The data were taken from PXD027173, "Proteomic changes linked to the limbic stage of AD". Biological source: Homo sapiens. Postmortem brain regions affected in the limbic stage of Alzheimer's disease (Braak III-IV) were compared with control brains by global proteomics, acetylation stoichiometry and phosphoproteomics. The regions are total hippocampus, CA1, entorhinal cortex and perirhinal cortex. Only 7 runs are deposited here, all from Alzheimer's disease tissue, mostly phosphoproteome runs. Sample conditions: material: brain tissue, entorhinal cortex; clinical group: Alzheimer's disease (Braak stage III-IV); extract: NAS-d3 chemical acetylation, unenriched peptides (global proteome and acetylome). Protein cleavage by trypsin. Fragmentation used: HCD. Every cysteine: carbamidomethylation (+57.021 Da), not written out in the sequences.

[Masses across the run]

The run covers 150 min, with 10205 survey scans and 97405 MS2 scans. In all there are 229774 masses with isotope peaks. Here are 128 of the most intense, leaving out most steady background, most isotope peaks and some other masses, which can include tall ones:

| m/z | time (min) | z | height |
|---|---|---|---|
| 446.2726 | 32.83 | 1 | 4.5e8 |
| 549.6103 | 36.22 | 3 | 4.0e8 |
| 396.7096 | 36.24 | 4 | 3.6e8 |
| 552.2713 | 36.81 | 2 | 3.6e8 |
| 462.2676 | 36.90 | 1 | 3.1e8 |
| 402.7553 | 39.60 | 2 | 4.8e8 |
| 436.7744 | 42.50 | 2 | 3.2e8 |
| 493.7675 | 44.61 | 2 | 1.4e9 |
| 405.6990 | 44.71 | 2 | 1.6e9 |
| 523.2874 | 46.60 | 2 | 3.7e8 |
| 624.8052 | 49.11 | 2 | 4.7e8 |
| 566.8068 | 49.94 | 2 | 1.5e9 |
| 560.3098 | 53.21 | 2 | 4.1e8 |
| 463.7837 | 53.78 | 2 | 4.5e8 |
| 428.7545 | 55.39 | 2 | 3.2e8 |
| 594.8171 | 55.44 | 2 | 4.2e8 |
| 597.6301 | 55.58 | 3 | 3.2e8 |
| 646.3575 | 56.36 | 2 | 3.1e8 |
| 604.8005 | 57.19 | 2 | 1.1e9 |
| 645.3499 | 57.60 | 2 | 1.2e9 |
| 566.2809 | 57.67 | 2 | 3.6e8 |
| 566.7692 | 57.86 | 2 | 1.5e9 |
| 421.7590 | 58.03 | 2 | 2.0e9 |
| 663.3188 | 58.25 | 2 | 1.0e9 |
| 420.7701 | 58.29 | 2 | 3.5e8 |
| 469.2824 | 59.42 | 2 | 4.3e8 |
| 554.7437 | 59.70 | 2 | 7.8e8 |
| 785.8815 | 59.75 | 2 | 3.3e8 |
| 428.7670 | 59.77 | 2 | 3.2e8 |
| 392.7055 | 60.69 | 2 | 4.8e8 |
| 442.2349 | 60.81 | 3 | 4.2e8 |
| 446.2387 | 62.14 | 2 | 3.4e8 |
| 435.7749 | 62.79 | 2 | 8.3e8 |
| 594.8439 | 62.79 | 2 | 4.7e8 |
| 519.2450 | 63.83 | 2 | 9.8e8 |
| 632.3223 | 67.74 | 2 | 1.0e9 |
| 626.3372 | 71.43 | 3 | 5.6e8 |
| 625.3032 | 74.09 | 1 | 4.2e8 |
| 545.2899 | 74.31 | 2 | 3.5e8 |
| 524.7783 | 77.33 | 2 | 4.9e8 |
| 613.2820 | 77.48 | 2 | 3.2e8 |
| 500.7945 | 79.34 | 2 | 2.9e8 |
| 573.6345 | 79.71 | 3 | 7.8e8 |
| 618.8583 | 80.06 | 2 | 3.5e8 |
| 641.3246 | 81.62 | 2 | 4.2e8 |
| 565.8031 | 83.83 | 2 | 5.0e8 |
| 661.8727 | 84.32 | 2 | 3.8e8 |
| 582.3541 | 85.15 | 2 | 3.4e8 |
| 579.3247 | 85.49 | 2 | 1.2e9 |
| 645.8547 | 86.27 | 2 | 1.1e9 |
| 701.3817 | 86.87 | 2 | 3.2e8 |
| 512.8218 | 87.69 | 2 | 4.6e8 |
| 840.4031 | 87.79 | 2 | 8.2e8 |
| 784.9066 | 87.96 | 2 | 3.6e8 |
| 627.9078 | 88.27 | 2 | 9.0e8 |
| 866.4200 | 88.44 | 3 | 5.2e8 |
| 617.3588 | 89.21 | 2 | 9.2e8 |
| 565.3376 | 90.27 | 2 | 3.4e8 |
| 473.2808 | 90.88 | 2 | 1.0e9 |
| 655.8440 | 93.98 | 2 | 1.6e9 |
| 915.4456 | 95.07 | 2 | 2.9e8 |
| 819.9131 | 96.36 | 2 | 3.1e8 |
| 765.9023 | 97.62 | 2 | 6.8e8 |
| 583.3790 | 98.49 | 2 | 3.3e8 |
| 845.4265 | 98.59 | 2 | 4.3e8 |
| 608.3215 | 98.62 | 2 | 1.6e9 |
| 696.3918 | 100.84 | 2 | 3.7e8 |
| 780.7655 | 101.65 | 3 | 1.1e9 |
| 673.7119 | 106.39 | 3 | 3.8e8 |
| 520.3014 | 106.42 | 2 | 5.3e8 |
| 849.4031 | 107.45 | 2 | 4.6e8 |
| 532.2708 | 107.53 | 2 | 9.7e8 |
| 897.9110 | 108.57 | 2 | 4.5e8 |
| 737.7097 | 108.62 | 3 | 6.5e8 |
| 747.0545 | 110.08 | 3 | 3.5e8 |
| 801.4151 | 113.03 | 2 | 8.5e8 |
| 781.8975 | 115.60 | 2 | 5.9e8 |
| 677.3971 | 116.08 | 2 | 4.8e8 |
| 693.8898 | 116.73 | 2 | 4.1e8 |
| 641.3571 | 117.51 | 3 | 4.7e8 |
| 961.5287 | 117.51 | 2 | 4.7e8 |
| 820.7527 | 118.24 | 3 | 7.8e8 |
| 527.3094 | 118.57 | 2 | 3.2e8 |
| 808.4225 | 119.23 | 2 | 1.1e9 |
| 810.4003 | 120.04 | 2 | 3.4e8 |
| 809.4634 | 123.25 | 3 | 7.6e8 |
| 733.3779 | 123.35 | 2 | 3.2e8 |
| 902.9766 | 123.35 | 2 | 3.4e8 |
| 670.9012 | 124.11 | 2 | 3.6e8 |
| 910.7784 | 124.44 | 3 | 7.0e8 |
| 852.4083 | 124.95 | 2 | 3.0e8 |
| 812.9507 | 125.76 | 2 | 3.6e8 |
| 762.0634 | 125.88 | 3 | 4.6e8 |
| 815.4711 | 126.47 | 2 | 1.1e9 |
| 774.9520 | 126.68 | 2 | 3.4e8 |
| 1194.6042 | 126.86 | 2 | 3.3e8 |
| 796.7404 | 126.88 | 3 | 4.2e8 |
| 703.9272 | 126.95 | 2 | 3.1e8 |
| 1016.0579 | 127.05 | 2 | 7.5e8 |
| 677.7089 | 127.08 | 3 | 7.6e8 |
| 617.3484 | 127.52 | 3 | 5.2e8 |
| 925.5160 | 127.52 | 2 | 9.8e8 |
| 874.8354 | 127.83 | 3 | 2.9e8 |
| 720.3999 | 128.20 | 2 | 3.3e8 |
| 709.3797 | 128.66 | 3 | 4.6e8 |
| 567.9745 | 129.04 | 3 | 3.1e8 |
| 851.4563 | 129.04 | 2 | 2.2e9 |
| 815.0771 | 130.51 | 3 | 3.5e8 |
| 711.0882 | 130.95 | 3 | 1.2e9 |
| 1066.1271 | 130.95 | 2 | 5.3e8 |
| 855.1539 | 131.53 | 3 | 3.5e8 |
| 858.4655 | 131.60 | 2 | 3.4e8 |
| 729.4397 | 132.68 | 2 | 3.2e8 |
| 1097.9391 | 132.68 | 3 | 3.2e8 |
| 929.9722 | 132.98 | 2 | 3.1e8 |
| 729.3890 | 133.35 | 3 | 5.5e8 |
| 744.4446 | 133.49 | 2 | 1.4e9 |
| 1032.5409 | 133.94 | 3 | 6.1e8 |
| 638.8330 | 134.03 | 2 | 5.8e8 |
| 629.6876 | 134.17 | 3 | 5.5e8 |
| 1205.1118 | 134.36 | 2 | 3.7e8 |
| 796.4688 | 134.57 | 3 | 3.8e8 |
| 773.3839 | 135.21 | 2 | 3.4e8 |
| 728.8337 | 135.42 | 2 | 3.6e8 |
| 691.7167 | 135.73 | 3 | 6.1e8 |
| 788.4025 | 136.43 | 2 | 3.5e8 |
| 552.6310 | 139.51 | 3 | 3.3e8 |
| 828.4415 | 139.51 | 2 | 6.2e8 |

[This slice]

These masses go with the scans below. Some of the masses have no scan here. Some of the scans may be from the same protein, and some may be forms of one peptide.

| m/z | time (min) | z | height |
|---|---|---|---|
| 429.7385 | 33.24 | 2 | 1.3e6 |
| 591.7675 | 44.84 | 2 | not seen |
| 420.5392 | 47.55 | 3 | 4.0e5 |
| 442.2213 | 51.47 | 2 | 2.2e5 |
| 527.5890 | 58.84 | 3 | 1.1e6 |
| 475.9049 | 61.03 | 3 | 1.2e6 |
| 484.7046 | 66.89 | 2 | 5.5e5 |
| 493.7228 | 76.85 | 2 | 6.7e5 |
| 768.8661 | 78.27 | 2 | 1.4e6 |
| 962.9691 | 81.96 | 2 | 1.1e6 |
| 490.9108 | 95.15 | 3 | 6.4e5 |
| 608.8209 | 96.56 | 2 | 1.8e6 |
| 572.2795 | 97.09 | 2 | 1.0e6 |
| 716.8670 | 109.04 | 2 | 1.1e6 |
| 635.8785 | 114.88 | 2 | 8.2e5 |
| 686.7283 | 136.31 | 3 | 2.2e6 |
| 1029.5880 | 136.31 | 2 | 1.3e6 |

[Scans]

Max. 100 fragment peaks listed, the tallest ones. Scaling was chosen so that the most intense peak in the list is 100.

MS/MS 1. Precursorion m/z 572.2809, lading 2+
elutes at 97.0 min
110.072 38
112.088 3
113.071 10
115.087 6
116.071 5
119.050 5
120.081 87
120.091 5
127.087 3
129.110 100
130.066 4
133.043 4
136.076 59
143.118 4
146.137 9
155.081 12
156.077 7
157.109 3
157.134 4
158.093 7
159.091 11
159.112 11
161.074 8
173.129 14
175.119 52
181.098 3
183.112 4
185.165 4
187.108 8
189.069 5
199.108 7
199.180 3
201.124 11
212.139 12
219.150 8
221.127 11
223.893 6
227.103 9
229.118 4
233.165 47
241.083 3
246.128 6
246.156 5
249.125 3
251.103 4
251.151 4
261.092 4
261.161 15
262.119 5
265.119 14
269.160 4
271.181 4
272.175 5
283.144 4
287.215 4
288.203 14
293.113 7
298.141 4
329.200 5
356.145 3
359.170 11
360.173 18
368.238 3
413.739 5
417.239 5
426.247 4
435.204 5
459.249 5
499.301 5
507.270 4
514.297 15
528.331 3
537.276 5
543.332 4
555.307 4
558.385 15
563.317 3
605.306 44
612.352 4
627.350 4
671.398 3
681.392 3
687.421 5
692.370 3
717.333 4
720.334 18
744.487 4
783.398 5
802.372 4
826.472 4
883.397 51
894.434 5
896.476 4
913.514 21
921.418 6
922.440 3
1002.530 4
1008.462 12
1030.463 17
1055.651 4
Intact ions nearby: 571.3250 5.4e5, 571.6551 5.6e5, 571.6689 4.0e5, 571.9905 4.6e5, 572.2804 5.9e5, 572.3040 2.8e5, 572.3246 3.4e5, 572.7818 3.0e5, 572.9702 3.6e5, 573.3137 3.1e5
Sequence: IFYDGIMER
Confidence in the match: fairly high, 90%
Lower-ranked matches: none in contention
Source protein: N-acetylaspartate synthetase (NAT8L, Q8N9F0)
Fragment assignments:
175.119: y1
435.204: y3
605.306: y5
720.334: y6
883.397: y7
1030.463: y8
261.161: b2
157.109: y1-H2O
158.093: y1-NH3
233.165: a2
112.088: Imm-R-NH3
120.081: Imm-F
136.076: Imm-Y

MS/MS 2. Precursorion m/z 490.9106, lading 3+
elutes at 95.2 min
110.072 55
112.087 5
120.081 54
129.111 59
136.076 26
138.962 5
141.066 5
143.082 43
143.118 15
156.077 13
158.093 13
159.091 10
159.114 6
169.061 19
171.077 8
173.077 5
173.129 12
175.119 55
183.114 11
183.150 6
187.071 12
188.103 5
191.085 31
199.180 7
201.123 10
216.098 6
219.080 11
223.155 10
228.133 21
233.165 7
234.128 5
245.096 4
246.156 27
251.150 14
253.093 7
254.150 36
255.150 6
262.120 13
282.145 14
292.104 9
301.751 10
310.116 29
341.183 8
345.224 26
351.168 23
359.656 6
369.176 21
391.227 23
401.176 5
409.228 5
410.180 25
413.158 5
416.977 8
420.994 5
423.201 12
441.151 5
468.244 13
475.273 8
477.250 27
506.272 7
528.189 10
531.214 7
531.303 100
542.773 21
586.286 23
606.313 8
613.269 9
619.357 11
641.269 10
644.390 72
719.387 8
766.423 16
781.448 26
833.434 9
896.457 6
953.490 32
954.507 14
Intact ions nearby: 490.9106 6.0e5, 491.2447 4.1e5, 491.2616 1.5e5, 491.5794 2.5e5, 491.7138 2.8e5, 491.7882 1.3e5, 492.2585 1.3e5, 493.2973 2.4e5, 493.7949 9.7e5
Sequence: EGISMGDHLWVAR
Confidence in the match: high, 99%
Lower-ranked matches: none in contention
Source protein: Glutamine synthetase (GLUL, P15104)
Fragment assignments:
175.119: y1
246.156: y2
345.224: y3
531.303: y4
644.390: y5
781.448: y6
391.227: y6(2+)
953.490: y8
477.250: y8(2+)
542.773: y9(2+)
586.286: y10(2+)
187.071: b2
158.093: y1-NH3
468.244: y8-H2O(2+)
169.061: b2-H2O
282.145: b3-H2O
369.176: b4-H2O
173.129: IS-CO internal
183.114: IS-H2O internal
191.085: SM-CO internal
201.123: IS internal
219.080: SM internal
223.155: HL-CO internal
251.150: HL internal
253.093: DH internal
310.116: GDH internal
423.201: GDHL internal
110.072: Imm-H
112.087: Imm-R-NH3
159.091: Imm-W

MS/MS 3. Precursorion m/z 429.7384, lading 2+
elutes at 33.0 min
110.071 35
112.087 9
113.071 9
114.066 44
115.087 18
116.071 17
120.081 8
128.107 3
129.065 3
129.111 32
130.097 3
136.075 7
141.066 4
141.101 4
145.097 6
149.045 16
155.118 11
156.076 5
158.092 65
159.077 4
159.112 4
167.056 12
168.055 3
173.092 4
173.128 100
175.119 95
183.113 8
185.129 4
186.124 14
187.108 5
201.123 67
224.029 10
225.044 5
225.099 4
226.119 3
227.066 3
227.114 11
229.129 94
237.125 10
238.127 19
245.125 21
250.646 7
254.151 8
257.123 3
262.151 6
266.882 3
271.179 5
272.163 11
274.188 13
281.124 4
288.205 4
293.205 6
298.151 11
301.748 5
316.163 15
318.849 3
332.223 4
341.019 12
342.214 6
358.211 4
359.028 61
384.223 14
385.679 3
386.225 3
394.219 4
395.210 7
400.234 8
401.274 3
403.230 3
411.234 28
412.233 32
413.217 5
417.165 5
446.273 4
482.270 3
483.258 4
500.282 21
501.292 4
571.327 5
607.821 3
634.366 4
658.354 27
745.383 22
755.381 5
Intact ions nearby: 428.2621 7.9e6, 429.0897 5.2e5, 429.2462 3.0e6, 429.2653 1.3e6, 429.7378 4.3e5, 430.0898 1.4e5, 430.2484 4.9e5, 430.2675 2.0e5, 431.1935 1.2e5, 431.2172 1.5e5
Sequence: LSSAPEVR
Confidence in the match: high, 99%
Lower-ranked matches: none in contention
Source protein: Protein phosphatase 1H (PPM1H, Q9ULR3)
Fragment assignments:
175.119: y1
274.188: y2
403.230: y3
500.282: y4
250.646: y4(2+)
571.327: y5
658.354: y6
745.383: y7
201.123: b2
158.092: y1-NH3
482.270: y4-H2O
483.258: y4-NH3
183.113: b2-H2O
173.128: a2
112.087: Imm-R-NH3

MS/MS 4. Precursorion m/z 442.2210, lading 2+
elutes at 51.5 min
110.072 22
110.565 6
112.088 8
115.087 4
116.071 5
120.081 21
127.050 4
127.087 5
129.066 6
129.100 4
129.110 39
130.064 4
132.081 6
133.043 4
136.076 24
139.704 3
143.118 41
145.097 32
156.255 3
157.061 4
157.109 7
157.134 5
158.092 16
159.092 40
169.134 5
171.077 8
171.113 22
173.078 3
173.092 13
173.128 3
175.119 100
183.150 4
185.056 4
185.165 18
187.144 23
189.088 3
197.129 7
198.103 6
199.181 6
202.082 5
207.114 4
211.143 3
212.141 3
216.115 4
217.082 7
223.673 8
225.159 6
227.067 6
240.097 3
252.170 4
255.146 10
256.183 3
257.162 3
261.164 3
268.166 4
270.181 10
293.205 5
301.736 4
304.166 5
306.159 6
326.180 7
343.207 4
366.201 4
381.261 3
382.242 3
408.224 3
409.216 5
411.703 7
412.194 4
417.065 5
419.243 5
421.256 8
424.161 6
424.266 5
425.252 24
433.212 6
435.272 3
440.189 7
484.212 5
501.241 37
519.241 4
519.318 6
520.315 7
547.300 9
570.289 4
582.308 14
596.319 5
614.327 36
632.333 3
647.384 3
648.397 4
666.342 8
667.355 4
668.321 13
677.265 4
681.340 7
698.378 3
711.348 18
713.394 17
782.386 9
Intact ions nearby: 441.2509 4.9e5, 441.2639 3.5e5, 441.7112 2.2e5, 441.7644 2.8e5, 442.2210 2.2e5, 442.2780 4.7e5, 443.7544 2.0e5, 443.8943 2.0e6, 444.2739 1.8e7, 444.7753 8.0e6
Sequence: TAEYLMR
Confidence in the match: high, 99%
Lower-ranked matches: none in contention
Source protein: Ribosomal protein S6 kinase delta-1 (RPS6KC1, Q96S38)
Fragment assignments:
175.119: y1
306.159: y2
419.243: y3
582.308: y4
711.348: y5
782.386: y6
173.092: b2
157.109: y1-H2O
158.092: y1-NH3
145.097: a2
433.212: precursor-H2O(2+)
112.088: Imm-R-NH3
136.076: Imm-Y

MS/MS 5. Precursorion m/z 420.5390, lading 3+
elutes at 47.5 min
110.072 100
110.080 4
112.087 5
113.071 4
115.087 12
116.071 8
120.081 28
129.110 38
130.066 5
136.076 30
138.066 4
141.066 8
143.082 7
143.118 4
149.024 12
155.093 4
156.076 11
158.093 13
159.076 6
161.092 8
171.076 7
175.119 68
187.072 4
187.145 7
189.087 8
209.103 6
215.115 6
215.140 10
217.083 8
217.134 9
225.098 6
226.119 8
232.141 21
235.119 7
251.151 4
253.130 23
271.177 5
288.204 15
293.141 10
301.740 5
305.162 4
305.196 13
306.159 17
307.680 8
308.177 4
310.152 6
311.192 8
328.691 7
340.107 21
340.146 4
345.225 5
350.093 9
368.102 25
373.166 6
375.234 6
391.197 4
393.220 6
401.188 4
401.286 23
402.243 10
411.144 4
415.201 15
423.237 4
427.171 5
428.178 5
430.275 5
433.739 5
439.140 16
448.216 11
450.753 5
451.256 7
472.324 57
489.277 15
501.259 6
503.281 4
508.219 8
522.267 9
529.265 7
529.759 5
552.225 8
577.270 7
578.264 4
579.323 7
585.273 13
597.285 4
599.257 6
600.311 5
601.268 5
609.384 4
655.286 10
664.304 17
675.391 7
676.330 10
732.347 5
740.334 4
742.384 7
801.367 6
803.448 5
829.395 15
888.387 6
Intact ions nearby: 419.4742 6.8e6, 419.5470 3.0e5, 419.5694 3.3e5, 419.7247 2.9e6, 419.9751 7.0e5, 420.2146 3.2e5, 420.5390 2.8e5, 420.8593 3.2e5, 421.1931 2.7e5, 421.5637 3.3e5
Sequence: TSEIPFHSEGR
Confidence in the match: high, 99%
Lower-ranked matches: none in contention
Source protein: Protein C1orf43 (C1orf43, Q9BWL3)
Fragment assignments:
175.119: y1
232.141: y2
448.216: y4
585.273: y5
293.141: y5(2+)
732.347: y6
829.395: y7
415.201: y7(2+)
189.087: b2
158.093: y1-NH3
215.115: y2-NH3
171.076: b2-H2O
161.092: a2
655.286: PFHSEG internal
110.072: Imm-H
112.087: Imm-R-NH3
120.081: Imm-F

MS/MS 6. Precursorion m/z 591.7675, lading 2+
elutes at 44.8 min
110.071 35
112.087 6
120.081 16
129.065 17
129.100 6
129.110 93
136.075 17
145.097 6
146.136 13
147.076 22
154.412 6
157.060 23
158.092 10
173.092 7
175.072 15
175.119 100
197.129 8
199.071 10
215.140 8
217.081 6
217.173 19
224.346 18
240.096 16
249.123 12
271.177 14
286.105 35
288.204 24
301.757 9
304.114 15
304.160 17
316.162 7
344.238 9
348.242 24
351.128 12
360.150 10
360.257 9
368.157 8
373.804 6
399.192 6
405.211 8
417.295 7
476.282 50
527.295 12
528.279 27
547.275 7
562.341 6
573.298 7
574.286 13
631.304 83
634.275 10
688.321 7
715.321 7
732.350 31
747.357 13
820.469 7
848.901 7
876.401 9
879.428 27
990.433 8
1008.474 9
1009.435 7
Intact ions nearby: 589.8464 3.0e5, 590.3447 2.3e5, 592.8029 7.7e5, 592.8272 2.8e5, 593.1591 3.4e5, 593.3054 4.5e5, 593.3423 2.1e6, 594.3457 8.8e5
Sequence: SSEFTPETER
Confidence in the match: high, 99%
Lower-ranked matches: none in contention
Source protein: Protein phosphatase 1H (PPM1H, Q9ULR3)
Fragment assignments:
175.119: y1
304.160: y2
405.211: y3
631.304: y5
316.162: y5(2+)
732.350: y6
879.428: y7
1008.474: y8
175.072: b2
304.114: b3
158.092: y1-NH3
715.321: y6-NH3
157.060: b2-H2O
286.105: b3-H2O
147.076: a2
199.071: SE-H2O internal
217.081: SE internal
249.123: FT internal
112.087: Imm-R-NH3
120.081: Imm-F

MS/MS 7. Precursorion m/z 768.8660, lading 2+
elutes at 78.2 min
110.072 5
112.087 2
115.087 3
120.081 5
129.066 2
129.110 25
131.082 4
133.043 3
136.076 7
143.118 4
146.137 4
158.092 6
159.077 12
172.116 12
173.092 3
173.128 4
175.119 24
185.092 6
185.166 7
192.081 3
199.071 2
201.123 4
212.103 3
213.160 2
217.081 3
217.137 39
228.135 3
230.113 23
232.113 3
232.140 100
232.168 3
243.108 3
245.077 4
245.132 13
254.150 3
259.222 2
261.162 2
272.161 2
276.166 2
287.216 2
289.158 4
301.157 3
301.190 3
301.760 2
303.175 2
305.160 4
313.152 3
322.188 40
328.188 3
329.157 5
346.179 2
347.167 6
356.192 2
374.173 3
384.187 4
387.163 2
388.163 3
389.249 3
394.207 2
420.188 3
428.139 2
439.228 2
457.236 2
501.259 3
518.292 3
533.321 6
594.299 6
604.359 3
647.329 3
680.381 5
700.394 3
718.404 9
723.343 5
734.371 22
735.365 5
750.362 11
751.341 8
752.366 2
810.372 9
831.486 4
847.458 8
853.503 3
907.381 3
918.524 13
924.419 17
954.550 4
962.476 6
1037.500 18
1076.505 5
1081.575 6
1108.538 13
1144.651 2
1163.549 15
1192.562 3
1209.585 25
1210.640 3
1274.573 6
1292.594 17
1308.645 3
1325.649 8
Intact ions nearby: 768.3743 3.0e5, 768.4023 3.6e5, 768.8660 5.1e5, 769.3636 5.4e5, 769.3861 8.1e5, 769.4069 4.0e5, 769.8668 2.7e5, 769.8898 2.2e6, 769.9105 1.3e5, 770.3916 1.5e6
Sequence: MIESNDISEETIR
Confidence in the match: high, 99%
Lower-ranked matches: none in contention
Source protein: CAP-Gly domain-containing linker protein 2 (CLIP2, Q9UDT6)
Fragment assignments:
175.119: y1
389.249: y3
518.292: y4
647.329: y5
734.371: y6
847.458: y7
962.476: y8
1076.505: y9
1163.549: y10
1292.594: y11
245.132: b2
374.173: b3
158.092: y1-NH3
501.259: y4-NH3
1274.573: y11-H2O
217.137: a2
346.179: a3
112.087: Imm-R-NH3

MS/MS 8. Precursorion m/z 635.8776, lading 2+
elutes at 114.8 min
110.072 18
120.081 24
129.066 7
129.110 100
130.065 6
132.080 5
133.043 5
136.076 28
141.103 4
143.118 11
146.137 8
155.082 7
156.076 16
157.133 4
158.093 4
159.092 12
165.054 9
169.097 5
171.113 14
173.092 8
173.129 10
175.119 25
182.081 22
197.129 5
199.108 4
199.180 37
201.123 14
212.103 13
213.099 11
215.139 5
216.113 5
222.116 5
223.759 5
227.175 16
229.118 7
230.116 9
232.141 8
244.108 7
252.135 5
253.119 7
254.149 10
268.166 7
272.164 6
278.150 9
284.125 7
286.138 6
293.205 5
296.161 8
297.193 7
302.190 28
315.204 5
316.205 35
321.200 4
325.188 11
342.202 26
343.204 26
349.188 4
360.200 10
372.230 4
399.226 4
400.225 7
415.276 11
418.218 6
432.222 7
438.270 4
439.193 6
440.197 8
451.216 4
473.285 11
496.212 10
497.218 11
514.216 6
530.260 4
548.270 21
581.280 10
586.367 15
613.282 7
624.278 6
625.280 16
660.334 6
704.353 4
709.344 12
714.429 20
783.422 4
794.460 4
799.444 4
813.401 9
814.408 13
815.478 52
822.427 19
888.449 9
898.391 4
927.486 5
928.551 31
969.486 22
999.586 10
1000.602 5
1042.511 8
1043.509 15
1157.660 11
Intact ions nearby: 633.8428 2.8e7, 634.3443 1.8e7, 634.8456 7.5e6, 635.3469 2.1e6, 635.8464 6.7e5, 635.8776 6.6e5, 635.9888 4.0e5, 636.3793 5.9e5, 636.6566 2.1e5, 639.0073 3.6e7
Sequence: IGTALTQLLNAR
Confidence in the match: high, 99%
Lower-ranked matches: none in contention
Source protein: Epimerase family protein SDR39U1 (SDR39U1, Q9NRG7)
Fragment assignments:
175.119: y1
360.200: y3
473.285: y4
586.367: y5
714.429: y6
815.478: y7
928.551: y8
999.586: y9
1157.660: y11
171.113: b2
272.164: b3
343.204: b4
158.093: y1-NH3
254.149: b3-H2O
325.188: b4-H2O
438.270: b5-H2O
143.118: a2
315.204: a4

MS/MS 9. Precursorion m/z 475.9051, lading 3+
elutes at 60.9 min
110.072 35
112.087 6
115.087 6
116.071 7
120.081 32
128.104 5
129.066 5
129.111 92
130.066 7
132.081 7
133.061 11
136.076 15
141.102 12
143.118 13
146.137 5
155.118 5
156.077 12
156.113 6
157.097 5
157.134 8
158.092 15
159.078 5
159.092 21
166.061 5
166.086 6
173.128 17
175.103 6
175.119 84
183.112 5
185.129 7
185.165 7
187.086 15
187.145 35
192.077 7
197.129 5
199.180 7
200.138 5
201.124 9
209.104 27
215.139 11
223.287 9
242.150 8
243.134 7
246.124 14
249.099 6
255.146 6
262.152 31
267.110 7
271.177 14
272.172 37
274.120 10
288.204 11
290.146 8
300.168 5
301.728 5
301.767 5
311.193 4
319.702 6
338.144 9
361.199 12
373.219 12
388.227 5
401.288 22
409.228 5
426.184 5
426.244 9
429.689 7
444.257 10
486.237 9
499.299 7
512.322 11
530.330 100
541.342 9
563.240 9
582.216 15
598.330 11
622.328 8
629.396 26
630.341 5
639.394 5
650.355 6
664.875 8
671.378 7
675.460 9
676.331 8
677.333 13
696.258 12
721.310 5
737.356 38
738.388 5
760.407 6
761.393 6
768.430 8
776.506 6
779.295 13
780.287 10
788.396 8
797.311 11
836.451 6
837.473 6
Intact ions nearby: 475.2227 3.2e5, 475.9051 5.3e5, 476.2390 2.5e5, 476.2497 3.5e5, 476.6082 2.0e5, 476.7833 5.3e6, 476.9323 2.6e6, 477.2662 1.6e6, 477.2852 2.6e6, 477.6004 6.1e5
Sequence: AHEEDNTVELLR
Confidence in the match: high, 99%
Lower-ranked matches: none in contention
Source protein: N-acetylaspartate synthetase (NAT8L, Q8N9F0)
Fragment assignments:
175.119: y1
288.204: y2
401.288: y3
530.330: y4
629.396: y5
209.104: b2
338.144: b3
582.216: b5
696.258: b6
797.311: b7
158.092: y1-NH3
271.177: y2-NH3
512.322: y4-H2O
779.295: b7-H2O
780.287: b7-NH3
110.072: Imm-H
112.087: Imm-R-NH3

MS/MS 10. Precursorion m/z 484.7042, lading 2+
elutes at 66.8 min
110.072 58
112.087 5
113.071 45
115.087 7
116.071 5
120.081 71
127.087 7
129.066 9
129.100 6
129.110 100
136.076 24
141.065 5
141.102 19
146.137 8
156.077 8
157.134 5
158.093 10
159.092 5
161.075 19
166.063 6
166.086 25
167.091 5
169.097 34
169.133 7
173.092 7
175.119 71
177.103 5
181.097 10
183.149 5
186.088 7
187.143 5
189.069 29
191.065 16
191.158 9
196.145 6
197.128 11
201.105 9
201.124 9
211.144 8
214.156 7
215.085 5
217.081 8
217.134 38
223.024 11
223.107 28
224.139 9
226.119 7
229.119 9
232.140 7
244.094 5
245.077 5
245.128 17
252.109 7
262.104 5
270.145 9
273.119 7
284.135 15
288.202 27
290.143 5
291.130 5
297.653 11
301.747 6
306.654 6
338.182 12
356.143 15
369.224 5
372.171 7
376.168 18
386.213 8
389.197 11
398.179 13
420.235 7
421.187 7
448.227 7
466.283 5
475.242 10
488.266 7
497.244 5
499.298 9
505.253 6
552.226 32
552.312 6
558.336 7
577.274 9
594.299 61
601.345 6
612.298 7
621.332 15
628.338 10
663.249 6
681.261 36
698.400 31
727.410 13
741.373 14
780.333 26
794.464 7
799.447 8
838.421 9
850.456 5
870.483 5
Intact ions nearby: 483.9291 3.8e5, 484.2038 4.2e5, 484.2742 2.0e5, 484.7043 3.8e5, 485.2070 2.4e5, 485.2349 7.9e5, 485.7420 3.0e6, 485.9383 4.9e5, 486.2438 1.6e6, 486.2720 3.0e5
Sequence: GMVEMMDR
Confidence in the match: high, 99%
Lower-ranked matches: none in contention
Source protein: Isoleucine--tRNA ligase, mitochondrial (IARS2, Q9NSE4)
Fragment assignments:
175.119: y1
290.143: y2
421.187: y3
552.226: y4
681.261: y5
780.333: y6
189.069: b2
158.093: y1-NH3
273.119: y2-NH3
663.249: y5-H2O
161.075: a2
112.087: Imm-R-NH3

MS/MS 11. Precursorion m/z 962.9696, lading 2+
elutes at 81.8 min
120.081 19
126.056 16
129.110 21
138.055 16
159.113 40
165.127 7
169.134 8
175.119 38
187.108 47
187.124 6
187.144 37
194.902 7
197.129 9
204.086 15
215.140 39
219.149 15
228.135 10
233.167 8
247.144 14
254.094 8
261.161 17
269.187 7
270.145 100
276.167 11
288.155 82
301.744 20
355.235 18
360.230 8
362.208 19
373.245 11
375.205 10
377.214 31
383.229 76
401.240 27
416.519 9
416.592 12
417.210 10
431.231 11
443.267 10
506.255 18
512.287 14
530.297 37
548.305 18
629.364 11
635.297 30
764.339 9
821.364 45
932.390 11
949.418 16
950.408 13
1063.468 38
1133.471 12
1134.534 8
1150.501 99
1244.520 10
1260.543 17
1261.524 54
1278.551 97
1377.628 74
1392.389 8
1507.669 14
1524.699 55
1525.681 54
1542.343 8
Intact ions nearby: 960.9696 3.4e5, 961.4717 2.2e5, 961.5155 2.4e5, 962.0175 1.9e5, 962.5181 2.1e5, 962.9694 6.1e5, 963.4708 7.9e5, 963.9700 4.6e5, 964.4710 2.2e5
Sequence: SVTIFVQSNQGEEETTR
Confidence in the match: high, 99%
Lower-ranked matches: none in contention
Source protein: Thioredoxin-like protein 1 (TXNL1, O43396)
Fragment assignments:
175.119: y1
276.167: y2
377.214: y3
506.255: y4
635.297: y5
764.339: y6
821.364: y7
949.418: y8
1063.468: y9
1150.501: y10
1278.551: y11
1377.628: y12
1524.699: y13
187.108: b2
288.155: b3
401.240: b4
548.305: b5
932.390: y8-NH3
1133.471: y10-NH3
1260.543: y11-H2O
1261.524: y11-NH3
1507.669: y13-NH3
270.145: b3-H2O
383.229: b4-H2O
530.297: b5-H2O
629.364: b6-H2O
159.113: a2
373.245: a4
187.144: TI-CO internal
197.129: TI-H2O internal
215.140: TI internal
219.149: FV-CO internal
228.135: VQ internal
233.167: IF-CO internal
247.144: FV internal
261.161: IF internal
360.230: IFV internal
362.208: TIF internal
375.205: FVQ internal
120.081: Imm-F

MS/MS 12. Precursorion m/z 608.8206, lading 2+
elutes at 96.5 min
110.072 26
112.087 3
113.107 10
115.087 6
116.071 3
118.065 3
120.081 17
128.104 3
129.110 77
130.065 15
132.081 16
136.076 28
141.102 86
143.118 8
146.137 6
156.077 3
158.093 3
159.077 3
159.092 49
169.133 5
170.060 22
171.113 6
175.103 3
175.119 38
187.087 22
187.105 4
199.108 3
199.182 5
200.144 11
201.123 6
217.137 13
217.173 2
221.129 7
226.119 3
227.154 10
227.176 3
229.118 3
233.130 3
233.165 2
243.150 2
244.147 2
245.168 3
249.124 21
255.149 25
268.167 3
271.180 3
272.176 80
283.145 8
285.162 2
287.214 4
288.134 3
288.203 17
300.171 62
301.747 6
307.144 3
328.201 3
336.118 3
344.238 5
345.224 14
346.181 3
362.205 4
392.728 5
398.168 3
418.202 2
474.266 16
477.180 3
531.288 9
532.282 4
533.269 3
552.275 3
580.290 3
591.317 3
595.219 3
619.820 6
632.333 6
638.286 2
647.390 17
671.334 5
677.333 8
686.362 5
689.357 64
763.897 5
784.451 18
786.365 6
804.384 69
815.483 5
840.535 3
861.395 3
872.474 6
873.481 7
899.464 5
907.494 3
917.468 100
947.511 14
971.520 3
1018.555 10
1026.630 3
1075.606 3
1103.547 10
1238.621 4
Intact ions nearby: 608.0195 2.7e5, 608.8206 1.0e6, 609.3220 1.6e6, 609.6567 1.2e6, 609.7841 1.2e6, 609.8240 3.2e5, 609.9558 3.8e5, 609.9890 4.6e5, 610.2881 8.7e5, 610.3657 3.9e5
Sequence: IWIDGTGEGLR
Confidence in the match: high, 99%
Lower-ranked matches: none in contention
Source protein: Glutamine synthetase (GLUL, P15104)
Fragment assignments:
175.119: y1
288.203: y2
345.224: y3
474.266: y4
531.288: y5
632.333: y6
689.357: y7
804.384: y8
917.468: y9
1103.547: y10
552.275: y10(2+)
300.171: b2
158.093: y1-NH3
328.201: y3-NH3
899.464: y9-H2O
272.176: a2
143.118: GL-CO internal
159.077: GT internal
171.113: GL internal
201.123: ID-CO internal
229.118: ID internal
112.087: Imm-R-NH3
159.092: Imm-W

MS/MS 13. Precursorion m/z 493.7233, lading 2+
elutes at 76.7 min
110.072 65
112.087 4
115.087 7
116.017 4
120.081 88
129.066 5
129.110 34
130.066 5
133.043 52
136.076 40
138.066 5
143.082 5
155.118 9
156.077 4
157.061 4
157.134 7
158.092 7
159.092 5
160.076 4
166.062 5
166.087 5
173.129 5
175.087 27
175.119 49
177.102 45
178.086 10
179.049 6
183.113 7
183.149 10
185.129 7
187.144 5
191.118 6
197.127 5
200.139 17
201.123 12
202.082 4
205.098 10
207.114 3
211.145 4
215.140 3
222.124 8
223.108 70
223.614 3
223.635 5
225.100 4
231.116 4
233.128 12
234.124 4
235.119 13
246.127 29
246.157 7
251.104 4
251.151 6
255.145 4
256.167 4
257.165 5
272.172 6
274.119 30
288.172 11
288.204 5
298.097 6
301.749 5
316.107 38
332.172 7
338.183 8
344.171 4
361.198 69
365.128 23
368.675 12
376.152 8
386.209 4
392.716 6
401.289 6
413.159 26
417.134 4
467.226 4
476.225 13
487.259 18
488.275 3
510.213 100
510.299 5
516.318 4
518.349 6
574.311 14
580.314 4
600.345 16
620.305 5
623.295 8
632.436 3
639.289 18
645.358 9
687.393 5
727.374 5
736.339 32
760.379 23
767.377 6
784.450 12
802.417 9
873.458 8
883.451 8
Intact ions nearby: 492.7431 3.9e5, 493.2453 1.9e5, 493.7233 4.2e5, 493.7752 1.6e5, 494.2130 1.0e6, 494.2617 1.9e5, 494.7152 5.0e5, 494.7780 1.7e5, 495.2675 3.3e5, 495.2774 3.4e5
Sequence: SYPYDWR
Confidence in the match: high, 98%
Lower-ranked matches: none in contention
Source protein: Isoleucine--tRNA ligase, mitochondrial (IARS2, Q9NSE4)
Fragment assignments:
175.119: y1
361.198: y2
476.225: y3
639.289: y4
736.339: y5
368.675: y5(2+)
251.104: b2
158.092: y1-NH3
344.171: y2-NH3
223.108: a2
376.152: PYD internal
112.087: Imm-R-NH3
136.076: Imm-Y
159.092: Imm-W

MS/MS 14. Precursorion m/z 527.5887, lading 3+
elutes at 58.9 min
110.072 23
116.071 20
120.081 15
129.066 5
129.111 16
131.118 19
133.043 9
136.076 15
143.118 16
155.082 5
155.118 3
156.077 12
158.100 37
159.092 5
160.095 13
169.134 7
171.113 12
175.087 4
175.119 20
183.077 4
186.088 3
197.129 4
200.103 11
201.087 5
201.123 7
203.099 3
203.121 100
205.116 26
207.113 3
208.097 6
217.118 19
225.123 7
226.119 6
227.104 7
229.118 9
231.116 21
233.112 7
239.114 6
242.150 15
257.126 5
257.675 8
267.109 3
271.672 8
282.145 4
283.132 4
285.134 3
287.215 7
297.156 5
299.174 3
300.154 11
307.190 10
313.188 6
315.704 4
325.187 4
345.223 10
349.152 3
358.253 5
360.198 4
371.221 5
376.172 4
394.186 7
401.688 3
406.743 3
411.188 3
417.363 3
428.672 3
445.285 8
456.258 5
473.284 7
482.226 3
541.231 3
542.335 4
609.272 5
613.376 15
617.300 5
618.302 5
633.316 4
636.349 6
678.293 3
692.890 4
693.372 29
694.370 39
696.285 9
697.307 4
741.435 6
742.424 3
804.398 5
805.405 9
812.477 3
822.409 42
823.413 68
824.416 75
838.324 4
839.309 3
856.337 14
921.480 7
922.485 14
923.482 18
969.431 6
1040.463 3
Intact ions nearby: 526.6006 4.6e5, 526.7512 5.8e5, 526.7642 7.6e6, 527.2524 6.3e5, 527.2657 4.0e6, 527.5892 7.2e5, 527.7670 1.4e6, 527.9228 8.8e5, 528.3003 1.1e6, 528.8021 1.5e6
Sequence: LQAVEALCSSQHTH
Confidence in the match: fairly high, 90%
Lower-ranked matches: none in contention
Source protein: CAP-Gly domain-containing linker protein 2 (CLIP2, Q9UDT6)
Fragment assignments:
156.077: y1
257.126: y2
129.066: y2(2+)
394.186: y3
609.272: y5
856.337: y7
428.672: y7(2+)
969.431: y8
1040.463: y9
242.150: b2
313.188: b3
239.114: y2-H2O
376.172: y3-H2O
678.293: y6-H2O
838.324: y7-H2O
839.309: y7-NH3
225.123: b2-NH3
110.072: Imm-H
133.043: Imm-C(cam)

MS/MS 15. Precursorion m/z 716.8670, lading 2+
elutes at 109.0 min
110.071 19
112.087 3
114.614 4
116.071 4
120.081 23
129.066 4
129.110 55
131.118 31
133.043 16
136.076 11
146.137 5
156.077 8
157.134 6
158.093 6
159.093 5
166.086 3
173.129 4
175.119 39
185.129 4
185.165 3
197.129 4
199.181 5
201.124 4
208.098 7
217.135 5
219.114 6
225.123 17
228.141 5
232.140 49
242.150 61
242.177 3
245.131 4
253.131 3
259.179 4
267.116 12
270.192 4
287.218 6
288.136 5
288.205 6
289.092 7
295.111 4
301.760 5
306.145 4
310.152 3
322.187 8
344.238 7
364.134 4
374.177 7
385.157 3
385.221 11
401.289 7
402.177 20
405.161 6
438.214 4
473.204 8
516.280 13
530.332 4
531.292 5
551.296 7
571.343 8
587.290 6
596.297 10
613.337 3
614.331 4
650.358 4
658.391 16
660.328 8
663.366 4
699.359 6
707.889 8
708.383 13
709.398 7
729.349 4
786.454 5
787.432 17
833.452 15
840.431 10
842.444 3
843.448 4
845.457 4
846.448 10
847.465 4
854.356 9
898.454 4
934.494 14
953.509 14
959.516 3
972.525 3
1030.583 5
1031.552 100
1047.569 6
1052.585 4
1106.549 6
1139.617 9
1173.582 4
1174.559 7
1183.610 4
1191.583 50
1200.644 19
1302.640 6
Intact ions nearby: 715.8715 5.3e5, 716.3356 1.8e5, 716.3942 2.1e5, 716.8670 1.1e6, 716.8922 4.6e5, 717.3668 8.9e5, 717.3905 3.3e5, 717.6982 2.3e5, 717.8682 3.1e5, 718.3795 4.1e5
Sequence: LQCPFEQELLR
Confidence in the match: high, 99%
Lower-ranked matches: none in contention
Source protein: Actin-associated protein FAM107A (FAM107A, O95990)
Fragment assignments:
175.119: y1
288.205: y2
401.289: y3
530.332: y4
658.391: y5
787.432: y6
934.494: y7
1031.552: y8
516.280: y8(2+)
1191.583: y9
596.297: y9(2+)
660.328: y10(2+)
242.150: b2
402.177: b3
158.093: y1-NH3
270.192: y2-H2O
385.221: y6-H2O(2+)
1173.582: y9-H2O
1174.559: y9-NH3
587.290: y9-H2O(2+)
1302.640: y10-NH3
225.123: b2-NH3
385.157: b3-NH3
217.135: PF-CO internal
245.131: PF internal
405.161: CPF internal
112.087: Imm-R-NH3
120.081: Imm-F
133.043: Imm-C(cam)

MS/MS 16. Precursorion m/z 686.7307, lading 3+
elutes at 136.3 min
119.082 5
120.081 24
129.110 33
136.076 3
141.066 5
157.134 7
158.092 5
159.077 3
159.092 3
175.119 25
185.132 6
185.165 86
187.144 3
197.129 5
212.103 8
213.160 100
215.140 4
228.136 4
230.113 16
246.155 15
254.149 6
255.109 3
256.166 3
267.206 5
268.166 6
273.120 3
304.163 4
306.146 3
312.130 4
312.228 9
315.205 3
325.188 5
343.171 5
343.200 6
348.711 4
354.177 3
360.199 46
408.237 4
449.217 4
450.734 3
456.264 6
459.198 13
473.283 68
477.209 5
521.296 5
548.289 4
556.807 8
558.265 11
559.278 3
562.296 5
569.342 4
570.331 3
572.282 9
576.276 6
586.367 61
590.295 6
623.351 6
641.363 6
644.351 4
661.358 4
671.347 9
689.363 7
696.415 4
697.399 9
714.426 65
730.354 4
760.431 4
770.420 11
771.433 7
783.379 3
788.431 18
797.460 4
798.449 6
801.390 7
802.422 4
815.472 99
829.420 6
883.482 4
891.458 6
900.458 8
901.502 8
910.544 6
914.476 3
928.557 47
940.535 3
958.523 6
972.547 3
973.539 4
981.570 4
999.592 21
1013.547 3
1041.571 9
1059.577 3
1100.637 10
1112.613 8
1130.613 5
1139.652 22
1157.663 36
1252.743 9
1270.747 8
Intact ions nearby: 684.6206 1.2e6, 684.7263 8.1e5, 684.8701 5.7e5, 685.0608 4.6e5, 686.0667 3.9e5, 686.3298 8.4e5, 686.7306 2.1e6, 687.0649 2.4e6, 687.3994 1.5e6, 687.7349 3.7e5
Compared with scan 8, this peptide measures about 787.43 Da heavier. Recurring here: scan 8's y3, y4, y5, y6, y7, y8, y9 and y11. Moved by the same mass: that scan's b3 to 1059.577 (b12 here), b4 to 1130.613 (b13 here).
Sequence: VLVGGGTGFIGTALTQLLNAR
Confidence in the match: high, 99%
Lower-ranked matches: none in contention
Source protein: Epimerase family protein SDR39U1 (SDR39U1, Q9NRG7)
Fragment assignments:
175.119: y1
246.155: y2
360.199: y3
473.283: y4
586.367: y5
714.426: y6
815.472: y7
408.237: y7(2+)
928.557: y8
999.592: y9
1100.637: y10
1157.663: y11
1270.747: y12
213.160: b2
312.228: b3
641.363: b8
788.431: b9
1059.577: b12
1130.613: b13
158.092: y1-NH3
343.171: y3-NH3
569.342: y5-NH3
697.399: y6-NH3
797.460: y7-H2O
798.449: y7-NH3
910.544: y8-H2O
1139.652: y11-H2O
570.331: y11-H2O(2+)
1252.743: y12-H2O
623.351: b8-H2O
770.420: b9-H2O
1041.571: b12-H2O
1112.613: b13-H2O
185.165: a2
760.431: a9
141.066: GT-H2O internal
159.077: GT internal
187.144: LT-CO internal
197.129: LT-H2O internal
212.103: TQ-H2O internal
215.140: LT internal
228.136: LN internal
230.113: TQ internal
273.120: GGGT internal
306.146: TGF internal
325.188: LTQ-H2O internal
343.200: LTQ internal
120.081: Imm-F

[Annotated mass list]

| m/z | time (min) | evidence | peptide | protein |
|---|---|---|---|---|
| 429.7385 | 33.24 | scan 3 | LSSAPEVR | PPM1H |
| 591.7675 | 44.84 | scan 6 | SSEFTPETER | PPM1H |
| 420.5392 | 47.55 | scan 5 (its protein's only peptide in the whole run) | TSEIPFHSEGR | C1orf43 (rests on one peptide) |
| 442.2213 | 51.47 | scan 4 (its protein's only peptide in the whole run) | TAEYLMR | RPS6KC1 (rests on one peptide) |
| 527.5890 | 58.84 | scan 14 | LQAVEALCSSQHTH | CLIP2 |
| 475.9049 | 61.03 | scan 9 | AHEEDNTVELLR | NAT8L |
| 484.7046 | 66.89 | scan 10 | GMVEMMDR | IARS2 |
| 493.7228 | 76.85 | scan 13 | SYPYDWR | IARS2 |
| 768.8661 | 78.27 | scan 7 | MIESNDISEETIR | CLIP2 |
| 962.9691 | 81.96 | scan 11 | SVTIFVQSNQGEEETTR | TXNL1 |
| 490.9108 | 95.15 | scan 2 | EGISMGDHLWVAR | GLUL |
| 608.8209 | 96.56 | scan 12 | IWIDGTGEGLR | GLUL |
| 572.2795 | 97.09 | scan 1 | IFYDGIMER | NAT8L |
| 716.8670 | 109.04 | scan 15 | LQCPFEQELLR | FAM107A |
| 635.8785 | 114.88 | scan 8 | IGTALTQLLNAR | SDR39U1 |
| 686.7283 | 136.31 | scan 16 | VLVGGGTGFIGTALTQLLNAR | SDR39U1 |
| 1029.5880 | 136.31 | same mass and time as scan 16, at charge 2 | VLVGGGTGFIGTALTQLLNAR | SDR39U1 |

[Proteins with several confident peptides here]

- Scans 1 and 9: 2 peptides of N-acetylaspartate synthetase (NAT8L, Q8N9F0). These scans cover residues 94-102 and 201-212 of its 302 residues.
- Scans 2 and 12: 2 peptides of Glutamine synthetase (GLUL, P15104). These scans cover residues 31-41 and 210-222 of its 373 residues.
- Scans 3 and 6: 2 peptides of Protein phosphatase 1H (PPM1H, Q9ULR3). These scans cover residues 303-312 and 410-417 of its 514 residues.
- Scans 7 and 14: 2 peptides of CAP-Gly domain-containing linker protein 2 (CLIP2, Q9UDT6). These scans cover residues 794-820 of its 1046 residues.
- Scans 8 and 16: 2 peptides of Epimerase family protein SDR39U1 (SDR39U1, Q9NRG7). These scans cover residues 3-23 of its 293 residues.
- Scans 10 and 13: 2 peptides of Isoleucine--tRNA ligase, mitochondrial (IARS2, Q9NSE4). These scans cover residues 462-468 and 509-516 of its 1012 residues.